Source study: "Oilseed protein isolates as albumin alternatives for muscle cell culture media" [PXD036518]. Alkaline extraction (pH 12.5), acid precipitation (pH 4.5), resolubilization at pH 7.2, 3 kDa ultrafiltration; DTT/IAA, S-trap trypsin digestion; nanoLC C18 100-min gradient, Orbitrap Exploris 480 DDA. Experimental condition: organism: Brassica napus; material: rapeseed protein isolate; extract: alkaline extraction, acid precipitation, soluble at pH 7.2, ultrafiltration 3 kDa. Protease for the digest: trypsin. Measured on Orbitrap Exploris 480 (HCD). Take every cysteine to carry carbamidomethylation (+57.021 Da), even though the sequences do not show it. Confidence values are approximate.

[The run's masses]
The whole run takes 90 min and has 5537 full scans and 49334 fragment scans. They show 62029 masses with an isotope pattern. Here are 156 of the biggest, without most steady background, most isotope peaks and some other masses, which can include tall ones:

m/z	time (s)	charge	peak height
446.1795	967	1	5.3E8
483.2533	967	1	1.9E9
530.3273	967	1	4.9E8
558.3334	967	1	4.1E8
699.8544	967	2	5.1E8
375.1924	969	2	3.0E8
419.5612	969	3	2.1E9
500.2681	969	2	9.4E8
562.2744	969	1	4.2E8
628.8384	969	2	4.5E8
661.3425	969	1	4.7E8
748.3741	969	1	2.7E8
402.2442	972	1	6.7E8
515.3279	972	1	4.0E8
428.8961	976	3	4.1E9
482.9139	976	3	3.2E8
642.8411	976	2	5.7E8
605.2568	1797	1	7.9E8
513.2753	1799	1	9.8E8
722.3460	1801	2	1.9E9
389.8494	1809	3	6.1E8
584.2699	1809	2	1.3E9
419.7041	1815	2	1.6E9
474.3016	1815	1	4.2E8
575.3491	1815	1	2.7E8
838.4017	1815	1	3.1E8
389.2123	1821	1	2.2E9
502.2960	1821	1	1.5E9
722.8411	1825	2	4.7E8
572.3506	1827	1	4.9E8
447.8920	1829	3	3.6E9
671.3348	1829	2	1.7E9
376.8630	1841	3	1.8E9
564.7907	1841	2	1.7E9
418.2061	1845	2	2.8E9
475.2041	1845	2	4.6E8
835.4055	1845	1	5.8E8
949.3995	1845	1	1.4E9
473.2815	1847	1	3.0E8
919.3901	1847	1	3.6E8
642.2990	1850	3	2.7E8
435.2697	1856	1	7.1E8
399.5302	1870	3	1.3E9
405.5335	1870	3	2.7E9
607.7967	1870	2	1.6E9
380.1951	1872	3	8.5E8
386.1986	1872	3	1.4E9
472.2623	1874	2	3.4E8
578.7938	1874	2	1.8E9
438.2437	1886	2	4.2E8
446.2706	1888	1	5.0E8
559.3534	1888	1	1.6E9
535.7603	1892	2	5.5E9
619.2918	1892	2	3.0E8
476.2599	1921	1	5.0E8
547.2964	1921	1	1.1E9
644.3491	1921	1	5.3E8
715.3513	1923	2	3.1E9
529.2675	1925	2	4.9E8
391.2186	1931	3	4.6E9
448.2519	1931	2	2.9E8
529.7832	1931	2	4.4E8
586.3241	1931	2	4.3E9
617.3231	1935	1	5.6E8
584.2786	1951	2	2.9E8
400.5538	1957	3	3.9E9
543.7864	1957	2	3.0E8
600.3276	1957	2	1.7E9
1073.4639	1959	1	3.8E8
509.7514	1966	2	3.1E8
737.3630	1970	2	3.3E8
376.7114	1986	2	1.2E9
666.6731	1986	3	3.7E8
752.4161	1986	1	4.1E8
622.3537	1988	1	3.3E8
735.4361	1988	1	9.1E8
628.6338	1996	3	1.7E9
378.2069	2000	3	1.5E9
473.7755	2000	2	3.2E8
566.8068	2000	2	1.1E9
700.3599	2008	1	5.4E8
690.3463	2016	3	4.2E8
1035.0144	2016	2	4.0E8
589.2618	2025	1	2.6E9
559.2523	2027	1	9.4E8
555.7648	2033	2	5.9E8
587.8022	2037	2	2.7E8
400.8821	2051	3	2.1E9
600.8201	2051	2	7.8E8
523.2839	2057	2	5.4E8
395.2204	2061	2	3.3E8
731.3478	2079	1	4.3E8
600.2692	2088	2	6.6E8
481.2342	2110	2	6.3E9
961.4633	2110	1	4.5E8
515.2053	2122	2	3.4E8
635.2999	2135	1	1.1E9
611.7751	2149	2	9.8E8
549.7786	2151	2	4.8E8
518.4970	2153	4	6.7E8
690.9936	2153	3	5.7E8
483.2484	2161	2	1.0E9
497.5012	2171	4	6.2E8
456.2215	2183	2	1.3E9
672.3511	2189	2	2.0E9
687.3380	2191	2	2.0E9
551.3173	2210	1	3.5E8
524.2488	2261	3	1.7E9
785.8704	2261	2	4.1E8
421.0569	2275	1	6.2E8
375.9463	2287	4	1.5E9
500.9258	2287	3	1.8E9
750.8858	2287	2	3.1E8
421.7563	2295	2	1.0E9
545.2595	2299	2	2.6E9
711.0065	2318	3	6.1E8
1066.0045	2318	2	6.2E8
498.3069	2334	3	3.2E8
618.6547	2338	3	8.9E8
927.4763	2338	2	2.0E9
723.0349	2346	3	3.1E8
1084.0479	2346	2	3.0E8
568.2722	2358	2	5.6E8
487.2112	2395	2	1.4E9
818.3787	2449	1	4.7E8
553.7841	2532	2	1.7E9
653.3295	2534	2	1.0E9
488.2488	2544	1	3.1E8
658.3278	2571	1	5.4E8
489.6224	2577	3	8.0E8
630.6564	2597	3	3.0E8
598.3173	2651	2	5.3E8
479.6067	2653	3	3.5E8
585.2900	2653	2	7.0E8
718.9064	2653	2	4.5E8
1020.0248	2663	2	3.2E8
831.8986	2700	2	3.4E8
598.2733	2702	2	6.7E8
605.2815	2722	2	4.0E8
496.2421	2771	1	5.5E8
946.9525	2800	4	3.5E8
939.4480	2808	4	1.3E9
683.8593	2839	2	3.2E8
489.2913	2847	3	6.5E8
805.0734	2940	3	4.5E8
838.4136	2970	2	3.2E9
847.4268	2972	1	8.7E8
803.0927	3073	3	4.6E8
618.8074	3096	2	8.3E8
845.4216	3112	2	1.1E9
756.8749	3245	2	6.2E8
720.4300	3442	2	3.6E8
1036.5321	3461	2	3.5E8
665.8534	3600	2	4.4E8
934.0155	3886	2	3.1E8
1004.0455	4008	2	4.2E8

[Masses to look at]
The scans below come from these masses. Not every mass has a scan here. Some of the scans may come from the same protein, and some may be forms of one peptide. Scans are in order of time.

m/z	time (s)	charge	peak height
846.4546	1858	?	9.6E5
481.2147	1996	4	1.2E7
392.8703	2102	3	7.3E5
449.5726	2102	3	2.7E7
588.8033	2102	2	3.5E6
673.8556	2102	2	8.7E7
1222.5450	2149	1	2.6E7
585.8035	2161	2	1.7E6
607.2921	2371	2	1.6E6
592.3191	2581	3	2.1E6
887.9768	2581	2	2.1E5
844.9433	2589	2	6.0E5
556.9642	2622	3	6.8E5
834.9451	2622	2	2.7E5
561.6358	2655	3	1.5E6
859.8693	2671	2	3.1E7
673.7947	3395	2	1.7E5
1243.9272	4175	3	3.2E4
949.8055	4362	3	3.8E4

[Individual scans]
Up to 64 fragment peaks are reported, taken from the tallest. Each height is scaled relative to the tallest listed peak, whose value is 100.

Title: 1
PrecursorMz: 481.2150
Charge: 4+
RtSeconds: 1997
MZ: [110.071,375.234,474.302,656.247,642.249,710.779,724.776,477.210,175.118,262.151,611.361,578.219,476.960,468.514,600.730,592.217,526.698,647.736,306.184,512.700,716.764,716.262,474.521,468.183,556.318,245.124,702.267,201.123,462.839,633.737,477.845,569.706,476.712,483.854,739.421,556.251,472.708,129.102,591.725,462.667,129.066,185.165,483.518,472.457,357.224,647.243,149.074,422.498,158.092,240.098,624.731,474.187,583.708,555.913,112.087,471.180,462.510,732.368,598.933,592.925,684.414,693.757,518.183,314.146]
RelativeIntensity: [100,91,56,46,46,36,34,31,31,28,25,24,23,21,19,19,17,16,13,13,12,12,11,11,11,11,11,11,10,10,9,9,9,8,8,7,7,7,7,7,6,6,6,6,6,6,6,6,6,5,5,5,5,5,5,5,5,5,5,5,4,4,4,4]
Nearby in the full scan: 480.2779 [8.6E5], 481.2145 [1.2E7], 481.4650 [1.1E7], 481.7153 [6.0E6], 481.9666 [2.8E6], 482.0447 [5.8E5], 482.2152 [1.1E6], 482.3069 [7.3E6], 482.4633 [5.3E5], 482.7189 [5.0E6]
Top hit: unidentified

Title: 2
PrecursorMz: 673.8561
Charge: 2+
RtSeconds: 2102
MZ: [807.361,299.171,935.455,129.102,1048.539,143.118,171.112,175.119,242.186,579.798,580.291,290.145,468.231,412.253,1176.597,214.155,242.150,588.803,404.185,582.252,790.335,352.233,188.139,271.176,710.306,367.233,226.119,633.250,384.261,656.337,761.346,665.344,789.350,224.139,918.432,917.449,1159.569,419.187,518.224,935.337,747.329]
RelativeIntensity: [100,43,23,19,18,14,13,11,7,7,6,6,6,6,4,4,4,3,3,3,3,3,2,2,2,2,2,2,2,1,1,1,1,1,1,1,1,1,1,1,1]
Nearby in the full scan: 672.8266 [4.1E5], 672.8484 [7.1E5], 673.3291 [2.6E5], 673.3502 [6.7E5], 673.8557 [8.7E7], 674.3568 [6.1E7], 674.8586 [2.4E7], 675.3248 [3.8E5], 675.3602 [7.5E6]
Top hit: GLQLKPQYEDR - very high, 99%
Peak annotations: 807.361 = y6, 299.171 = b3, 935.455 = y7, 1048.539 = y8, 143.118 = a2, 171.112 = b2, 175.119 = y1, 242.186 = internal-LK, 579.798 = y9-H2O²⁺, 580.291 = y9-NH3²⁺, 290.145 = y2, 468.231 = y7²⁺, 412.253 = b4, 1176.597 = y9, 214.155 = internal-LQ-CO, 242.150 = internal-LQ, 588.803 = y9²⁺, 404.185 = y6²⁺, 582.252 = y4, 790.335 = y6-NH3, 271.176 = a3, 710.306 = y5, 226.119 = internal-PQ, 633.250 = internal-PQYED, 384.261 = a4, 665.344 = prec-NH3²⁺, 789.350 = y6-H2O, 918.432 = y7-NH3, 917.449 = y7-H2O, 1159.569 = y9-NH3, 419.187 = y3, 518.224 = internal-PQYE

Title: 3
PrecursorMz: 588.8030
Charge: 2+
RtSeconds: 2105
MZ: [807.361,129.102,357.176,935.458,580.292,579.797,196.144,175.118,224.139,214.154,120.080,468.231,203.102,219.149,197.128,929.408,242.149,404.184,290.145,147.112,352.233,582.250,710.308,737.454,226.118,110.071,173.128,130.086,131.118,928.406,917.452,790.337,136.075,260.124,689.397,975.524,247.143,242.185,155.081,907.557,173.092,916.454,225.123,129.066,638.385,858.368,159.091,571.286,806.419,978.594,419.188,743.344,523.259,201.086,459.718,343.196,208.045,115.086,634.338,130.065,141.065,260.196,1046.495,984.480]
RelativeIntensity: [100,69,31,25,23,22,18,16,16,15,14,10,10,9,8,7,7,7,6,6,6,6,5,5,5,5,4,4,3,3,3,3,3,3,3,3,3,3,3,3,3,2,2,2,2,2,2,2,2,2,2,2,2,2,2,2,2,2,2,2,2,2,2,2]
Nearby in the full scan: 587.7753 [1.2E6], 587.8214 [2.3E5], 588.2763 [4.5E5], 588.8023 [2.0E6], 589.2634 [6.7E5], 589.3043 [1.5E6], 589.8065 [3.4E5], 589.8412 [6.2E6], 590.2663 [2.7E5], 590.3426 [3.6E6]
Compared with scan 2, this peptide measures about 170.11 Da lighter. The two peak together, so the shorter may have broken off the longer in the ion source. Shared peaks include scan 2's y2, y3, y4, y5, y6, y6²⁺, y7 and y7²⁺. Moved by the same mass: that scan's b4 to 242.149 (b2 here).
Top hit: QLKPQYEDR - very high, 99%
Peak annotations: 807.361 = y6, 935.458 = y7, 580.292 = prec-NH3²⁺, 579.797 = prec-H2O²⁺, 175.118 = y1, 224.139 = b2-H2O, 214.154 = a2, 468.231 = y7²⁺, 242.149 = b2, 404.184 = y6²⁺, 290.145 = y2, 352.233 = b3-H2O, 582.250 = y4, 710.308 = y5, 226.118 = internal-PQ, 917.452 = y7-H2O, 790.337 = y6-NH3, 136.075 = imm Y, 242.185 = internal-LK, 225.123 = b2-NH3, 419.188 = y3, 459.718 = y7-NH3²⁺, 984.480 = b8-H2O

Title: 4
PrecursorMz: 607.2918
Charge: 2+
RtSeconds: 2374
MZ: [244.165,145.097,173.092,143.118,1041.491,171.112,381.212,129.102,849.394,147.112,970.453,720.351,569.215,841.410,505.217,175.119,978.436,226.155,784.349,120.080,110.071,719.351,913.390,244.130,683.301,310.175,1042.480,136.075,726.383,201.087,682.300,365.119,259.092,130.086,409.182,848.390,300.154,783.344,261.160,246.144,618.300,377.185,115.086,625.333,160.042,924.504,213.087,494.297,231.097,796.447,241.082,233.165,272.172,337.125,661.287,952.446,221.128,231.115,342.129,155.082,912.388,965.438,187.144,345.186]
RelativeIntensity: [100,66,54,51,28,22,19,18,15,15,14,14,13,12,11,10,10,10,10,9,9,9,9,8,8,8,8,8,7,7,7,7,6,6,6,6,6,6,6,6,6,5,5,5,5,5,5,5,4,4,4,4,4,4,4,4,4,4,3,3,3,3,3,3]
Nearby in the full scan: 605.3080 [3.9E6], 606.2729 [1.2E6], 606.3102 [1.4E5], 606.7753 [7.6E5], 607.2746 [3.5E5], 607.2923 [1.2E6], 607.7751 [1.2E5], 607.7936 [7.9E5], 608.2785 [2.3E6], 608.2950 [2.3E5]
Top hit: TAAEDTMIAYK - very high, 99%
Peak annotations: 145.097 = a2, 173.092 = b2, 1041.491 = y9, 381.212 = y3, 129.102 = y1-H2O, 147.112 = y1, 970.453 = y8, 841.410 = y7, 244.130 = b3, 310.175 = y2, 136.075 = imm Y, 726.383 = y6, 130.086 = y1-NH3, 625.333 = y5, 494.297 = y4, 952.446 = y8-H2O, 155.082 = b2-H2O

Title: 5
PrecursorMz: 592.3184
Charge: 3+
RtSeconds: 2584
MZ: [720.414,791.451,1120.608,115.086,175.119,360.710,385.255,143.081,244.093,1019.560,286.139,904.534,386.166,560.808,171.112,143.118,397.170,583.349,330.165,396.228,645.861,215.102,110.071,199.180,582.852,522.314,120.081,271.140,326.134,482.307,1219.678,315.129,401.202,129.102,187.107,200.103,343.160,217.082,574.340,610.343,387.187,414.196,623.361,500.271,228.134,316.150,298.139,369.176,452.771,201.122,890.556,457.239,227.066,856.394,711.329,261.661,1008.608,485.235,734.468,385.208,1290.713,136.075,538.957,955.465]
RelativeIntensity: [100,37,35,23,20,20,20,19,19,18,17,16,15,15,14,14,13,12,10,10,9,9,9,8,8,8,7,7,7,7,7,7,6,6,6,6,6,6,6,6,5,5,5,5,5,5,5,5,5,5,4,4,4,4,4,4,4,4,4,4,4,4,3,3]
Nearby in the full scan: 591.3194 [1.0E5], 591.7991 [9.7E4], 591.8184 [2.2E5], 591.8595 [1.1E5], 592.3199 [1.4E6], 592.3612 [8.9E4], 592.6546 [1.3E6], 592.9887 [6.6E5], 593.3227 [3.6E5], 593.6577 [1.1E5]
Top hit: AAQDVAVTDLAPTHPIR - very high, 99%
Peak annotations: 720.414 = y6, 791.451 = y7, 1120.608 = y10, 115.086 = a2, 175.119 = y1, 360.710 = y6²⁺, 385.255 = y3, 143.081 = b2, 244.093 = internal-QD, 1019.560 = y9, 286.139 = internal-DVA, 904.534 = y8, 386.166 = b4, 560.808 = y10²⁺, 171.112 = internal-VA, 143.118 = internal-VA-CO, 330.165 = internal-TDL, 396.228 = y7²⁺, 645.861 = y12²⁺, 215.102 = internal-DV, 110.071 = imm H, 522.314 = y4, 271.140 = b3, 1219.678 = y11, 315.129 = internal-AQD, 401.202 = internal-TDLA, 187.107 = internal-DV-CO, 200.103 = internal-AQ, 343.160 = internal-QDV, 217.082 = internal-TD, 610.343 = y11²⁺, 387.187 = internal-AVTD, 414.196 = internal-AQDV, 623.361 = y5, 316.150 = internal-VTD, 298.139 = internal-VTD-H2O, 452.771 = y8²⁺, 201.122 = internal-VT, 457.239 = a5, 261.661 = y4²⁺, 485.235 = b5, 385.208 = internal-DVAV, 1290.713 = y12

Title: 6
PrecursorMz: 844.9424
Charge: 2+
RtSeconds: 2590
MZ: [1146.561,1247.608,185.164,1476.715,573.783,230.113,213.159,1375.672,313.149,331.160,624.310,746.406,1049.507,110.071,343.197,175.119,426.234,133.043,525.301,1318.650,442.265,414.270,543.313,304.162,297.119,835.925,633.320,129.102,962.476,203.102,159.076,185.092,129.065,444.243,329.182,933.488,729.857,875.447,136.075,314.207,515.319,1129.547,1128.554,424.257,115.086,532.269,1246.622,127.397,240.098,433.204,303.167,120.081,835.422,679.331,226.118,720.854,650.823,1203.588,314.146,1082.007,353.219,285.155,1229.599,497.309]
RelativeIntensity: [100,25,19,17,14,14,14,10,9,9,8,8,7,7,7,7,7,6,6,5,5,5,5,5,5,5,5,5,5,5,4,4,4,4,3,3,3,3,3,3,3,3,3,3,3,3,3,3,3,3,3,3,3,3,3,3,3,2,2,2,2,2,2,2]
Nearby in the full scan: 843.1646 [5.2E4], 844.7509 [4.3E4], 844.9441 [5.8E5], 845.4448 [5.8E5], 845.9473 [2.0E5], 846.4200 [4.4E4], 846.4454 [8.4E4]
Top hit: LVTGATPSSELTVEER - very high, 99%
Peak annotations: 1146.561 = y10, 1247.608 = y11, 185.164 = a2, 1476.715 = y14, 573.783 = y10²⁺, 230.113 = internal-TGA, 213.159 = b2, 1375.672 = y13, 331.160 = internal-TGAT, 624.310 = y11²⁺, 746.406 = y6, 1049.507 = y9, 175.119 = y1, 525.301 = b6-H2O, 1318.650 = y12, 442.265 = b5, 414.270 = a5, 543.313 = b6, 304.162 = y2, 835.925 = prec-H2O²⁺, 633.320 = y5, 962.476 = y8, 159.076 = internal-TG, 185.092 = internal-PS, 129.065 = internal-GA, 329.182 = internal-VTGA, 729.857 = y14-H2O²⁺, 875.447 = y7, 314.207 = b3, 515.319 = a6, 1129.547 = y10-NH3, 1128.554 = y10-H2O, 424.257 = b5-H2O, 532.269 = y4, 433.204 = y3, 679.331 = y13-H2O²⁺, 650.823 = y12-H2O²⁺, 353.219 = b4-H2O, 1229.599 = y11-H2O

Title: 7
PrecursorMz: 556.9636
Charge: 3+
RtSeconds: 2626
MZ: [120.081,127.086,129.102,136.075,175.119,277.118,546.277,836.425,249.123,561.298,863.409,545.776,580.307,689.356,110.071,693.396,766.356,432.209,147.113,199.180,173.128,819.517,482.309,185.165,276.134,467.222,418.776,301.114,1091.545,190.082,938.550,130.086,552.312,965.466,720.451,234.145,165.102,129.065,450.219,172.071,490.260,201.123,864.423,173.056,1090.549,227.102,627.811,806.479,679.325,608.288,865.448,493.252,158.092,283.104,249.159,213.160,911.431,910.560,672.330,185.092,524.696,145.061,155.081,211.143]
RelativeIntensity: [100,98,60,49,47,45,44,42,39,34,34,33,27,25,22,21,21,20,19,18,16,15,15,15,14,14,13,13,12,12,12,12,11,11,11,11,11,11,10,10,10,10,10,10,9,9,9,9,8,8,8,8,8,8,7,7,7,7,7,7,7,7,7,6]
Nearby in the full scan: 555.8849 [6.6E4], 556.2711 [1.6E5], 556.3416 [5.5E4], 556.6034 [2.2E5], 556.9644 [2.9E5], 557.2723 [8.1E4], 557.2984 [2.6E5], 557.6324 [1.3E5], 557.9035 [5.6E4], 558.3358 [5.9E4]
Top hit: LLDTHLIPSASASESK - very high, 99%
Peak annotations: 129.102 = y1-H2O, 863.409 = y9, 580.307 = b5, 110.071 = imm H, 693.396 = b6, 766.356 = y8, 432.209 = y9²⁺, 147.113 = y1, 199.180 = a2, 130.086 = y1-NH3, 552.312 = a5, 234.145 = y2, 450.219 = y4, 806.479 = b7, 679.325 = y7, 608.288 = y6

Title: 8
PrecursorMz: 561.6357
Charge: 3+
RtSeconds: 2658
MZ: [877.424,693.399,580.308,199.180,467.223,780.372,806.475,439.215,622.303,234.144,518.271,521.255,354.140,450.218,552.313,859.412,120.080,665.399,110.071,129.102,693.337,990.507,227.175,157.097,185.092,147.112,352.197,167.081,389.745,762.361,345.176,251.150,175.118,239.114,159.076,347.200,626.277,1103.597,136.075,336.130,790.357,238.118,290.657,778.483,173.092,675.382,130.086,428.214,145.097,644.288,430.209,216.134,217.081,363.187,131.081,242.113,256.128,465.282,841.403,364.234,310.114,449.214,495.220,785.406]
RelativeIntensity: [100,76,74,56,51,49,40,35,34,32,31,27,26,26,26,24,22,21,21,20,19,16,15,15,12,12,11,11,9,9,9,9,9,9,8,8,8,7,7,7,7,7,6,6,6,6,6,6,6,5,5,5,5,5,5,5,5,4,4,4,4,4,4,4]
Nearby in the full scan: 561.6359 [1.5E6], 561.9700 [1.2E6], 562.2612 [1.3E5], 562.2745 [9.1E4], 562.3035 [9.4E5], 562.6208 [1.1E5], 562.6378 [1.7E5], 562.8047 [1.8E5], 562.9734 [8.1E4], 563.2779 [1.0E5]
Top hit: LLDTHLIPSATASESK - very high, 99%
Peak annotations: 877.424 = y9, 580.308 = b5, 199.180 = a2, 467.223 = internal-LDTH, 780.372 = y8, 806.475 = b7, 439.215 = y9²⁺, 622.303 = y6, 234.144 = y2, 521.255 = y5, 354.140 = internal-DTH, 450.218 = y4, 552.313 = a5, 859.412 = y9-H2O, 110.071 = imm H, 129.102 = y1-H2O, 693.337 = y7, 990.507 = y10, 227.175 = b2, 157.097 = internal-PS-CO, 185.092 = internal-PS, 147.112 = y1, 352.197 = internal-THL, 167.081 = internal-PS-H2O, 762.361 = y8-H2O, 345.176 = y3-H2O, 251.150 = internal-HL, 239.114 = internal-TH, 159.076 = internal-SA, 347.200 = b6²⁺, 1103.597 = y11, 336.130 = internal-DTH-H2O, 238.118 = internal-PSA-H2O, 290.657 = b5²⁺, 778.483 = a7, 173.092 = y3-H2O²⁺, 675.382 = b6-H2O, 130.086 = y1-NH3, 428.214 = internal-PSATA, 430.209 = y9-H2O²⁺, 216.134 = y2-H2O, 217.081 = internal-DT, 363.187 = y3, 131.081 = internal-SA-CO, 256.128 = internal-PSA, 465.282 = internal-THLI, 364.234 = internal-HLI, 785.406 = y15²⁺

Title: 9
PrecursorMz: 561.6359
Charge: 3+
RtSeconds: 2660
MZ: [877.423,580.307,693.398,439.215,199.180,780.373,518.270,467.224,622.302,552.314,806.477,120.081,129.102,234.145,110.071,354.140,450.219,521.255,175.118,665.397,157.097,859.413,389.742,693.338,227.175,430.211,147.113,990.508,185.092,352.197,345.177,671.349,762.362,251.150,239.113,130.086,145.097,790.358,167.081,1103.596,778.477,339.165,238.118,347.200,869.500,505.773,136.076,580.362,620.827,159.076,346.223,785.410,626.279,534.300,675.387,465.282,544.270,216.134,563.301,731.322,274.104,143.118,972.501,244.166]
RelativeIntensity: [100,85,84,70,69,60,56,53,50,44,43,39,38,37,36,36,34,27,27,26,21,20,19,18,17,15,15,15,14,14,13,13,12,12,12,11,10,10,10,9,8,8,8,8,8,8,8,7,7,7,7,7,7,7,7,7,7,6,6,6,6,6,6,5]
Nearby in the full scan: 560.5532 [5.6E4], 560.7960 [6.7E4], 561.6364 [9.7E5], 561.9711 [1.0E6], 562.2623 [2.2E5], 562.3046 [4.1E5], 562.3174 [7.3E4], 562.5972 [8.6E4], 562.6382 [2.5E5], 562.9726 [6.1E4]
Same precursor as scan 8 and at about the same time. Shared peaks include that scan's y6, y7, y8, y9, y9²⁺, y10, y11 and y15²⁺.
Top hit: LLDTHLIPSATASESK - very high, 99%
Peak annotations: 877.423 = y9, 580.307 = b5, 693.398 = b6, 439.215 = y9²⁺, 199.180 = a2, 780.373 = y8, 467.224 = internal-LDTH, 622.302 = y6, 552.314 = a5, 806.477 = b7, 129.102 = y1-H2O, 234.145 = y2, 110.071 = imm H, 354.140 = internal-DTH, 450.219 = y4, 521.255 = y5, 665.397 = a6, 157.097 = internal-PS-CO, 859.413 = y9-H2O, 693.338 = y7, 227.175 = b2, 430.211 = y9-H2O²⁺, 147.113 = y1, 990.508 = y10, 185.092 = internal-PS, 352.197 = internal-THL, 345.177 = y3-H2O, 671.349 = y13²⁺, 762.362 = y8-H2O, 251.150 = internal-HL, 239.113 = internal-TH, 130.086 = y1-NH3, 167.081 = internal-PS-H2O, 1103.596 = y11, 778.477 = a7, 347.200 = b6²⁺, 620.827 = y12²⁺, 159.076 = internal-SA, 785.410 = y15²⁺, 675.387 = b6-H2O, 465.282 = internal-THLI, 216.134 = y2-H2O, 972.501 = y10-H2O

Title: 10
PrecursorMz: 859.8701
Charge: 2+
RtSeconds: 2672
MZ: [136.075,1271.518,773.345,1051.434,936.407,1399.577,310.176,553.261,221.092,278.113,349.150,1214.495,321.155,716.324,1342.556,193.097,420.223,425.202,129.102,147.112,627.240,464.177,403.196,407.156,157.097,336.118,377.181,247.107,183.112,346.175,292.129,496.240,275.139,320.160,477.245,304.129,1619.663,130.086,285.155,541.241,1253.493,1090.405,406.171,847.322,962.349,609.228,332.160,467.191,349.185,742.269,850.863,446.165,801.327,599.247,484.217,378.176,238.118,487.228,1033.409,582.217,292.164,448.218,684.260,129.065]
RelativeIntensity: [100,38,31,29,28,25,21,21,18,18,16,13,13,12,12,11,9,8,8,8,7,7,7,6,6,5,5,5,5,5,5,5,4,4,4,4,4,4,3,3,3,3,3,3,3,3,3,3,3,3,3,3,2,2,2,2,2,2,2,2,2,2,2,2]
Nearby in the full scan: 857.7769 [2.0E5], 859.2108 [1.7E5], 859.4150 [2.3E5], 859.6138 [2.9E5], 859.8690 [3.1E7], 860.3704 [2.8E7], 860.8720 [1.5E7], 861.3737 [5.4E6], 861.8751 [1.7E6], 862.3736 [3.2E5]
Top hit: VGYGAGYDYGYGADYK - very high, 99%
Peak annotations: 136.075 = imm Y, 1271.518 = y11, 773.345 = y7, 1051.434 = y9, 936.407 = y8, 1399.577 = y13, 310.176 = y2, 553.261 = y5, 221.092 = internal-GY, 278.113 = internal-GYG, 349.150 = internal-GYGA, 1214.495 = y10, 716.324 = y6, 1342.556 = y12, 193.097 = internal-GY-CO, 420.223 = a5, 425.202 = y3, 129.102 = a2, 147.112 = y1, 407.156 = internal-AGYD, 157.097 = b2, 336.118 = internal-GYD, 377.181 = b4, 292.129 = internal-YGA, 496.240 = y4, 320.160 = b3, 1619.663 = y15, 130.086 = y1-NH3, 349.185 = a4, 850.863 = prec-H2O²⁺, 801.327 = y15-H2O²⁺, 487.228 = b6-H2O, 292.164 = a3, 448.218 = b5, 129.065 = internal-GA

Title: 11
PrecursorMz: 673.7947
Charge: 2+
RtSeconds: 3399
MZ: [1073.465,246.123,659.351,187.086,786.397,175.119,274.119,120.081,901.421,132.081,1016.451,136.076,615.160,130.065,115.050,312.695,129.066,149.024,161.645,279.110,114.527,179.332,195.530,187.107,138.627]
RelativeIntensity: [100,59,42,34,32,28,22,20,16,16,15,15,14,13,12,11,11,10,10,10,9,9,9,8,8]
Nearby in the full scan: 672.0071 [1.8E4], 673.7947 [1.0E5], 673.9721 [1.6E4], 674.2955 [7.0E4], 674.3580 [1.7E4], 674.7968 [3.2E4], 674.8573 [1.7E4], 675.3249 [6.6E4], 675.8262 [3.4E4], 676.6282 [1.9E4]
Top hit: SWGDDGYFMIR - high, 95%
Peak annotations: 1073.465 = y9, 246.123 = a2, 786.397 = y6, 175.119 = y1, 274.119 = b2, 120.081 = imm F, 901.421 = y7, 1016.451 = y8, 136.076 = imm Y

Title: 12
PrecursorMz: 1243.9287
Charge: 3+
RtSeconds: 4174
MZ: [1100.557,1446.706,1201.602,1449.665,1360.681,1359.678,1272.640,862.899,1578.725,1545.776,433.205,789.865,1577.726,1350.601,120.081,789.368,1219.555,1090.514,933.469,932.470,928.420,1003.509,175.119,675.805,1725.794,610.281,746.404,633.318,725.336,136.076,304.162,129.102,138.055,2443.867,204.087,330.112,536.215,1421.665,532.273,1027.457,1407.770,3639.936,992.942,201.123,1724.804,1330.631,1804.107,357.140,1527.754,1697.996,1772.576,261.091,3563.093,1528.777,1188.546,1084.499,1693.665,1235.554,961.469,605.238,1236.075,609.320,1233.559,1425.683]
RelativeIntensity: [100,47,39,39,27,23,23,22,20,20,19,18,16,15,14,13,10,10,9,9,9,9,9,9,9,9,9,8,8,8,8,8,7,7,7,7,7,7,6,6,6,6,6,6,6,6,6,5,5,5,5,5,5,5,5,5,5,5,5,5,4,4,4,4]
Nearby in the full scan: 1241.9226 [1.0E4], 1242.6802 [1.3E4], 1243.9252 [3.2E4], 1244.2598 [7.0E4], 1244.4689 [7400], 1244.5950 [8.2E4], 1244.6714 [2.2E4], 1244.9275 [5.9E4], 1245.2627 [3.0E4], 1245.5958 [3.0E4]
Top hit: LAEQAERYEEMVQFMESLVSSATPAGELTVEER - very high, 99%
Peak annotations: 1100.557 = y10, 1446.706 = y14, 1201.602 = y11, 1449.665 = b12, 1360.681 = y13 M+1, 1359.678 = y13, 1272.640 = y12, 862.899 = b14²⁺, 1578.725 = b13 M+1, 1545.776 = y15, 433.205 = y3, 789.865 = b13²⁺ M+1, 1577.726 = b13, 1350.601 = b11, 120.081 = imm F, 789.368 = b13²⁺, 1219.555 = b10, 1090.514 = b9, 933.469 = y8 M+1, 932.470 = y8, 928.420 = b15²⁺, 1003.509 = y9, 175.119 = y1, 675.805 = b11²⁺, 1725.794 = b14 M+1, 610.281 = b10²⁺, 746.404 = y6, 633.318 = y5, 725.336 = b12²⁺, 136.076 = imm Y, 304.162 = y2, 536.215 = internal-QFME, 1421.665 = a12, 532.273 = y4, 1027.457 = b17-H2O²⁺, 992.942 = b16²⁺, 201.123 = internal-SL, 1724.804 = b14, 1527.754 = y15-H2O, 261.091 = internal-EM, 961.469 = b8

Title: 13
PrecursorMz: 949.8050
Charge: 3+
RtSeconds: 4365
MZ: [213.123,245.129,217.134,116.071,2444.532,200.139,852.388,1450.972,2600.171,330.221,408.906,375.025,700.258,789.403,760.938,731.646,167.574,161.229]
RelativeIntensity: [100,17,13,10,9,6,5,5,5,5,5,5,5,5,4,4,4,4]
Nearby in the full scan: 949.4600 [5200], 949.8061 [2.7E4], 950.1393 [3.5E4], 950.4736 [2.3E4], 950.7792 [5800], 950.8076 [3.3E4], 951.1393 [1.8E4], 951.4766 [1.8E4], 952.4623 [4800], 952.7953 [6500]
Top hit: unknown

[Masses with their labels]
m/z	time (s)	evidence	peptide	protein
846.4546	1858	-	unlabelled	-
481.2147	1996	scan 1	unlabelled	-
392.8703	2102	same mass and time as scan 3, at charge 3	QLKPQYEDR	Oleosin (A0ABQ8B4E3)
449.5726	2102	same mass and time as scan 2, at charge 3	GLQLKPQYEDR	Oleosin (A0ABQ8B4E3)
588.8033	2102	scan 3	QLKPQYEDR	Oleosin (A0ABQ8B4E3)
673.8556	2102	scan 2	GLQLKPQYEDR	Oleosin (A0ABQ8B4E3)
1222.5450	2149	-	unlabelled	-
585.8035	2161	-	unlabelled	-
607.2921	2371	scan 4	TAAEDTMIAYK	BnaC03g48970D protein (A0A078FNX7)
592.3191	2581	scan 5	AAQDVAVTDLAPTHPIR	a variant or close relative of BnaC03g48970D protein (A0A078FNX7)
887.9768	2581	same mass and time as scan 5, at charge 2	AAQDVAVTDLAPTHPIR	a variant or close relative of BnaC03g48970D protein (A0A078FNX7)
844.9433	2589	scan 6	LVTGATPSSELTVEER	a variant or close relative of BnaC03g48970D protein (A0A078FNX7)
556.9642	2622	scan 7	LLDTHLIPSASASESK	a variant or close relative of BnaC03g48970D protein (A0A078FNX7)
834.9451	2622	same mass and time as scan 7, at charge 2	LLDTHLIPSASASESK	a variant or close relative of BnaC03g48970D protein (A0A078FNX7)
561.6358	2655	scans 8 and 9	LLDTHLIPSATASESK	BnaC03g48970D protein (A0A078FNX7)
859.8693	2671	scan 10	VGYGAGYDYGYGADYK	Oleosin (A0ABQ8B4E3)
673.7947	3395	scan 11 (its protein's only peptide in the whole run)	SWGDDGYFMIR	hypothetical protein (A0A816IN55) (rests on one peptide)
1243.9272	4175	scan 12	LAEQAERYEEMVQFMESLVSSATPAGELTVEER	BnaC03g48970D protein (A0A078FNX7)
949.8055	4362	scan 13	unlabelled	-

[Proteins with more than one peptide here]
- Scans 2, 3 and 10: 3 peptides of Oleosin (HID58_049237, A0ABQ8B4E3). These scans cover residues 16-42 of its 191 residues.
- Scans 4, 5, 6, 7, 8, 9 and 12: 6 peptides of BnaC03g48970D protein (BnaC03g48970D, A0A078FNX7) or of its close relatives.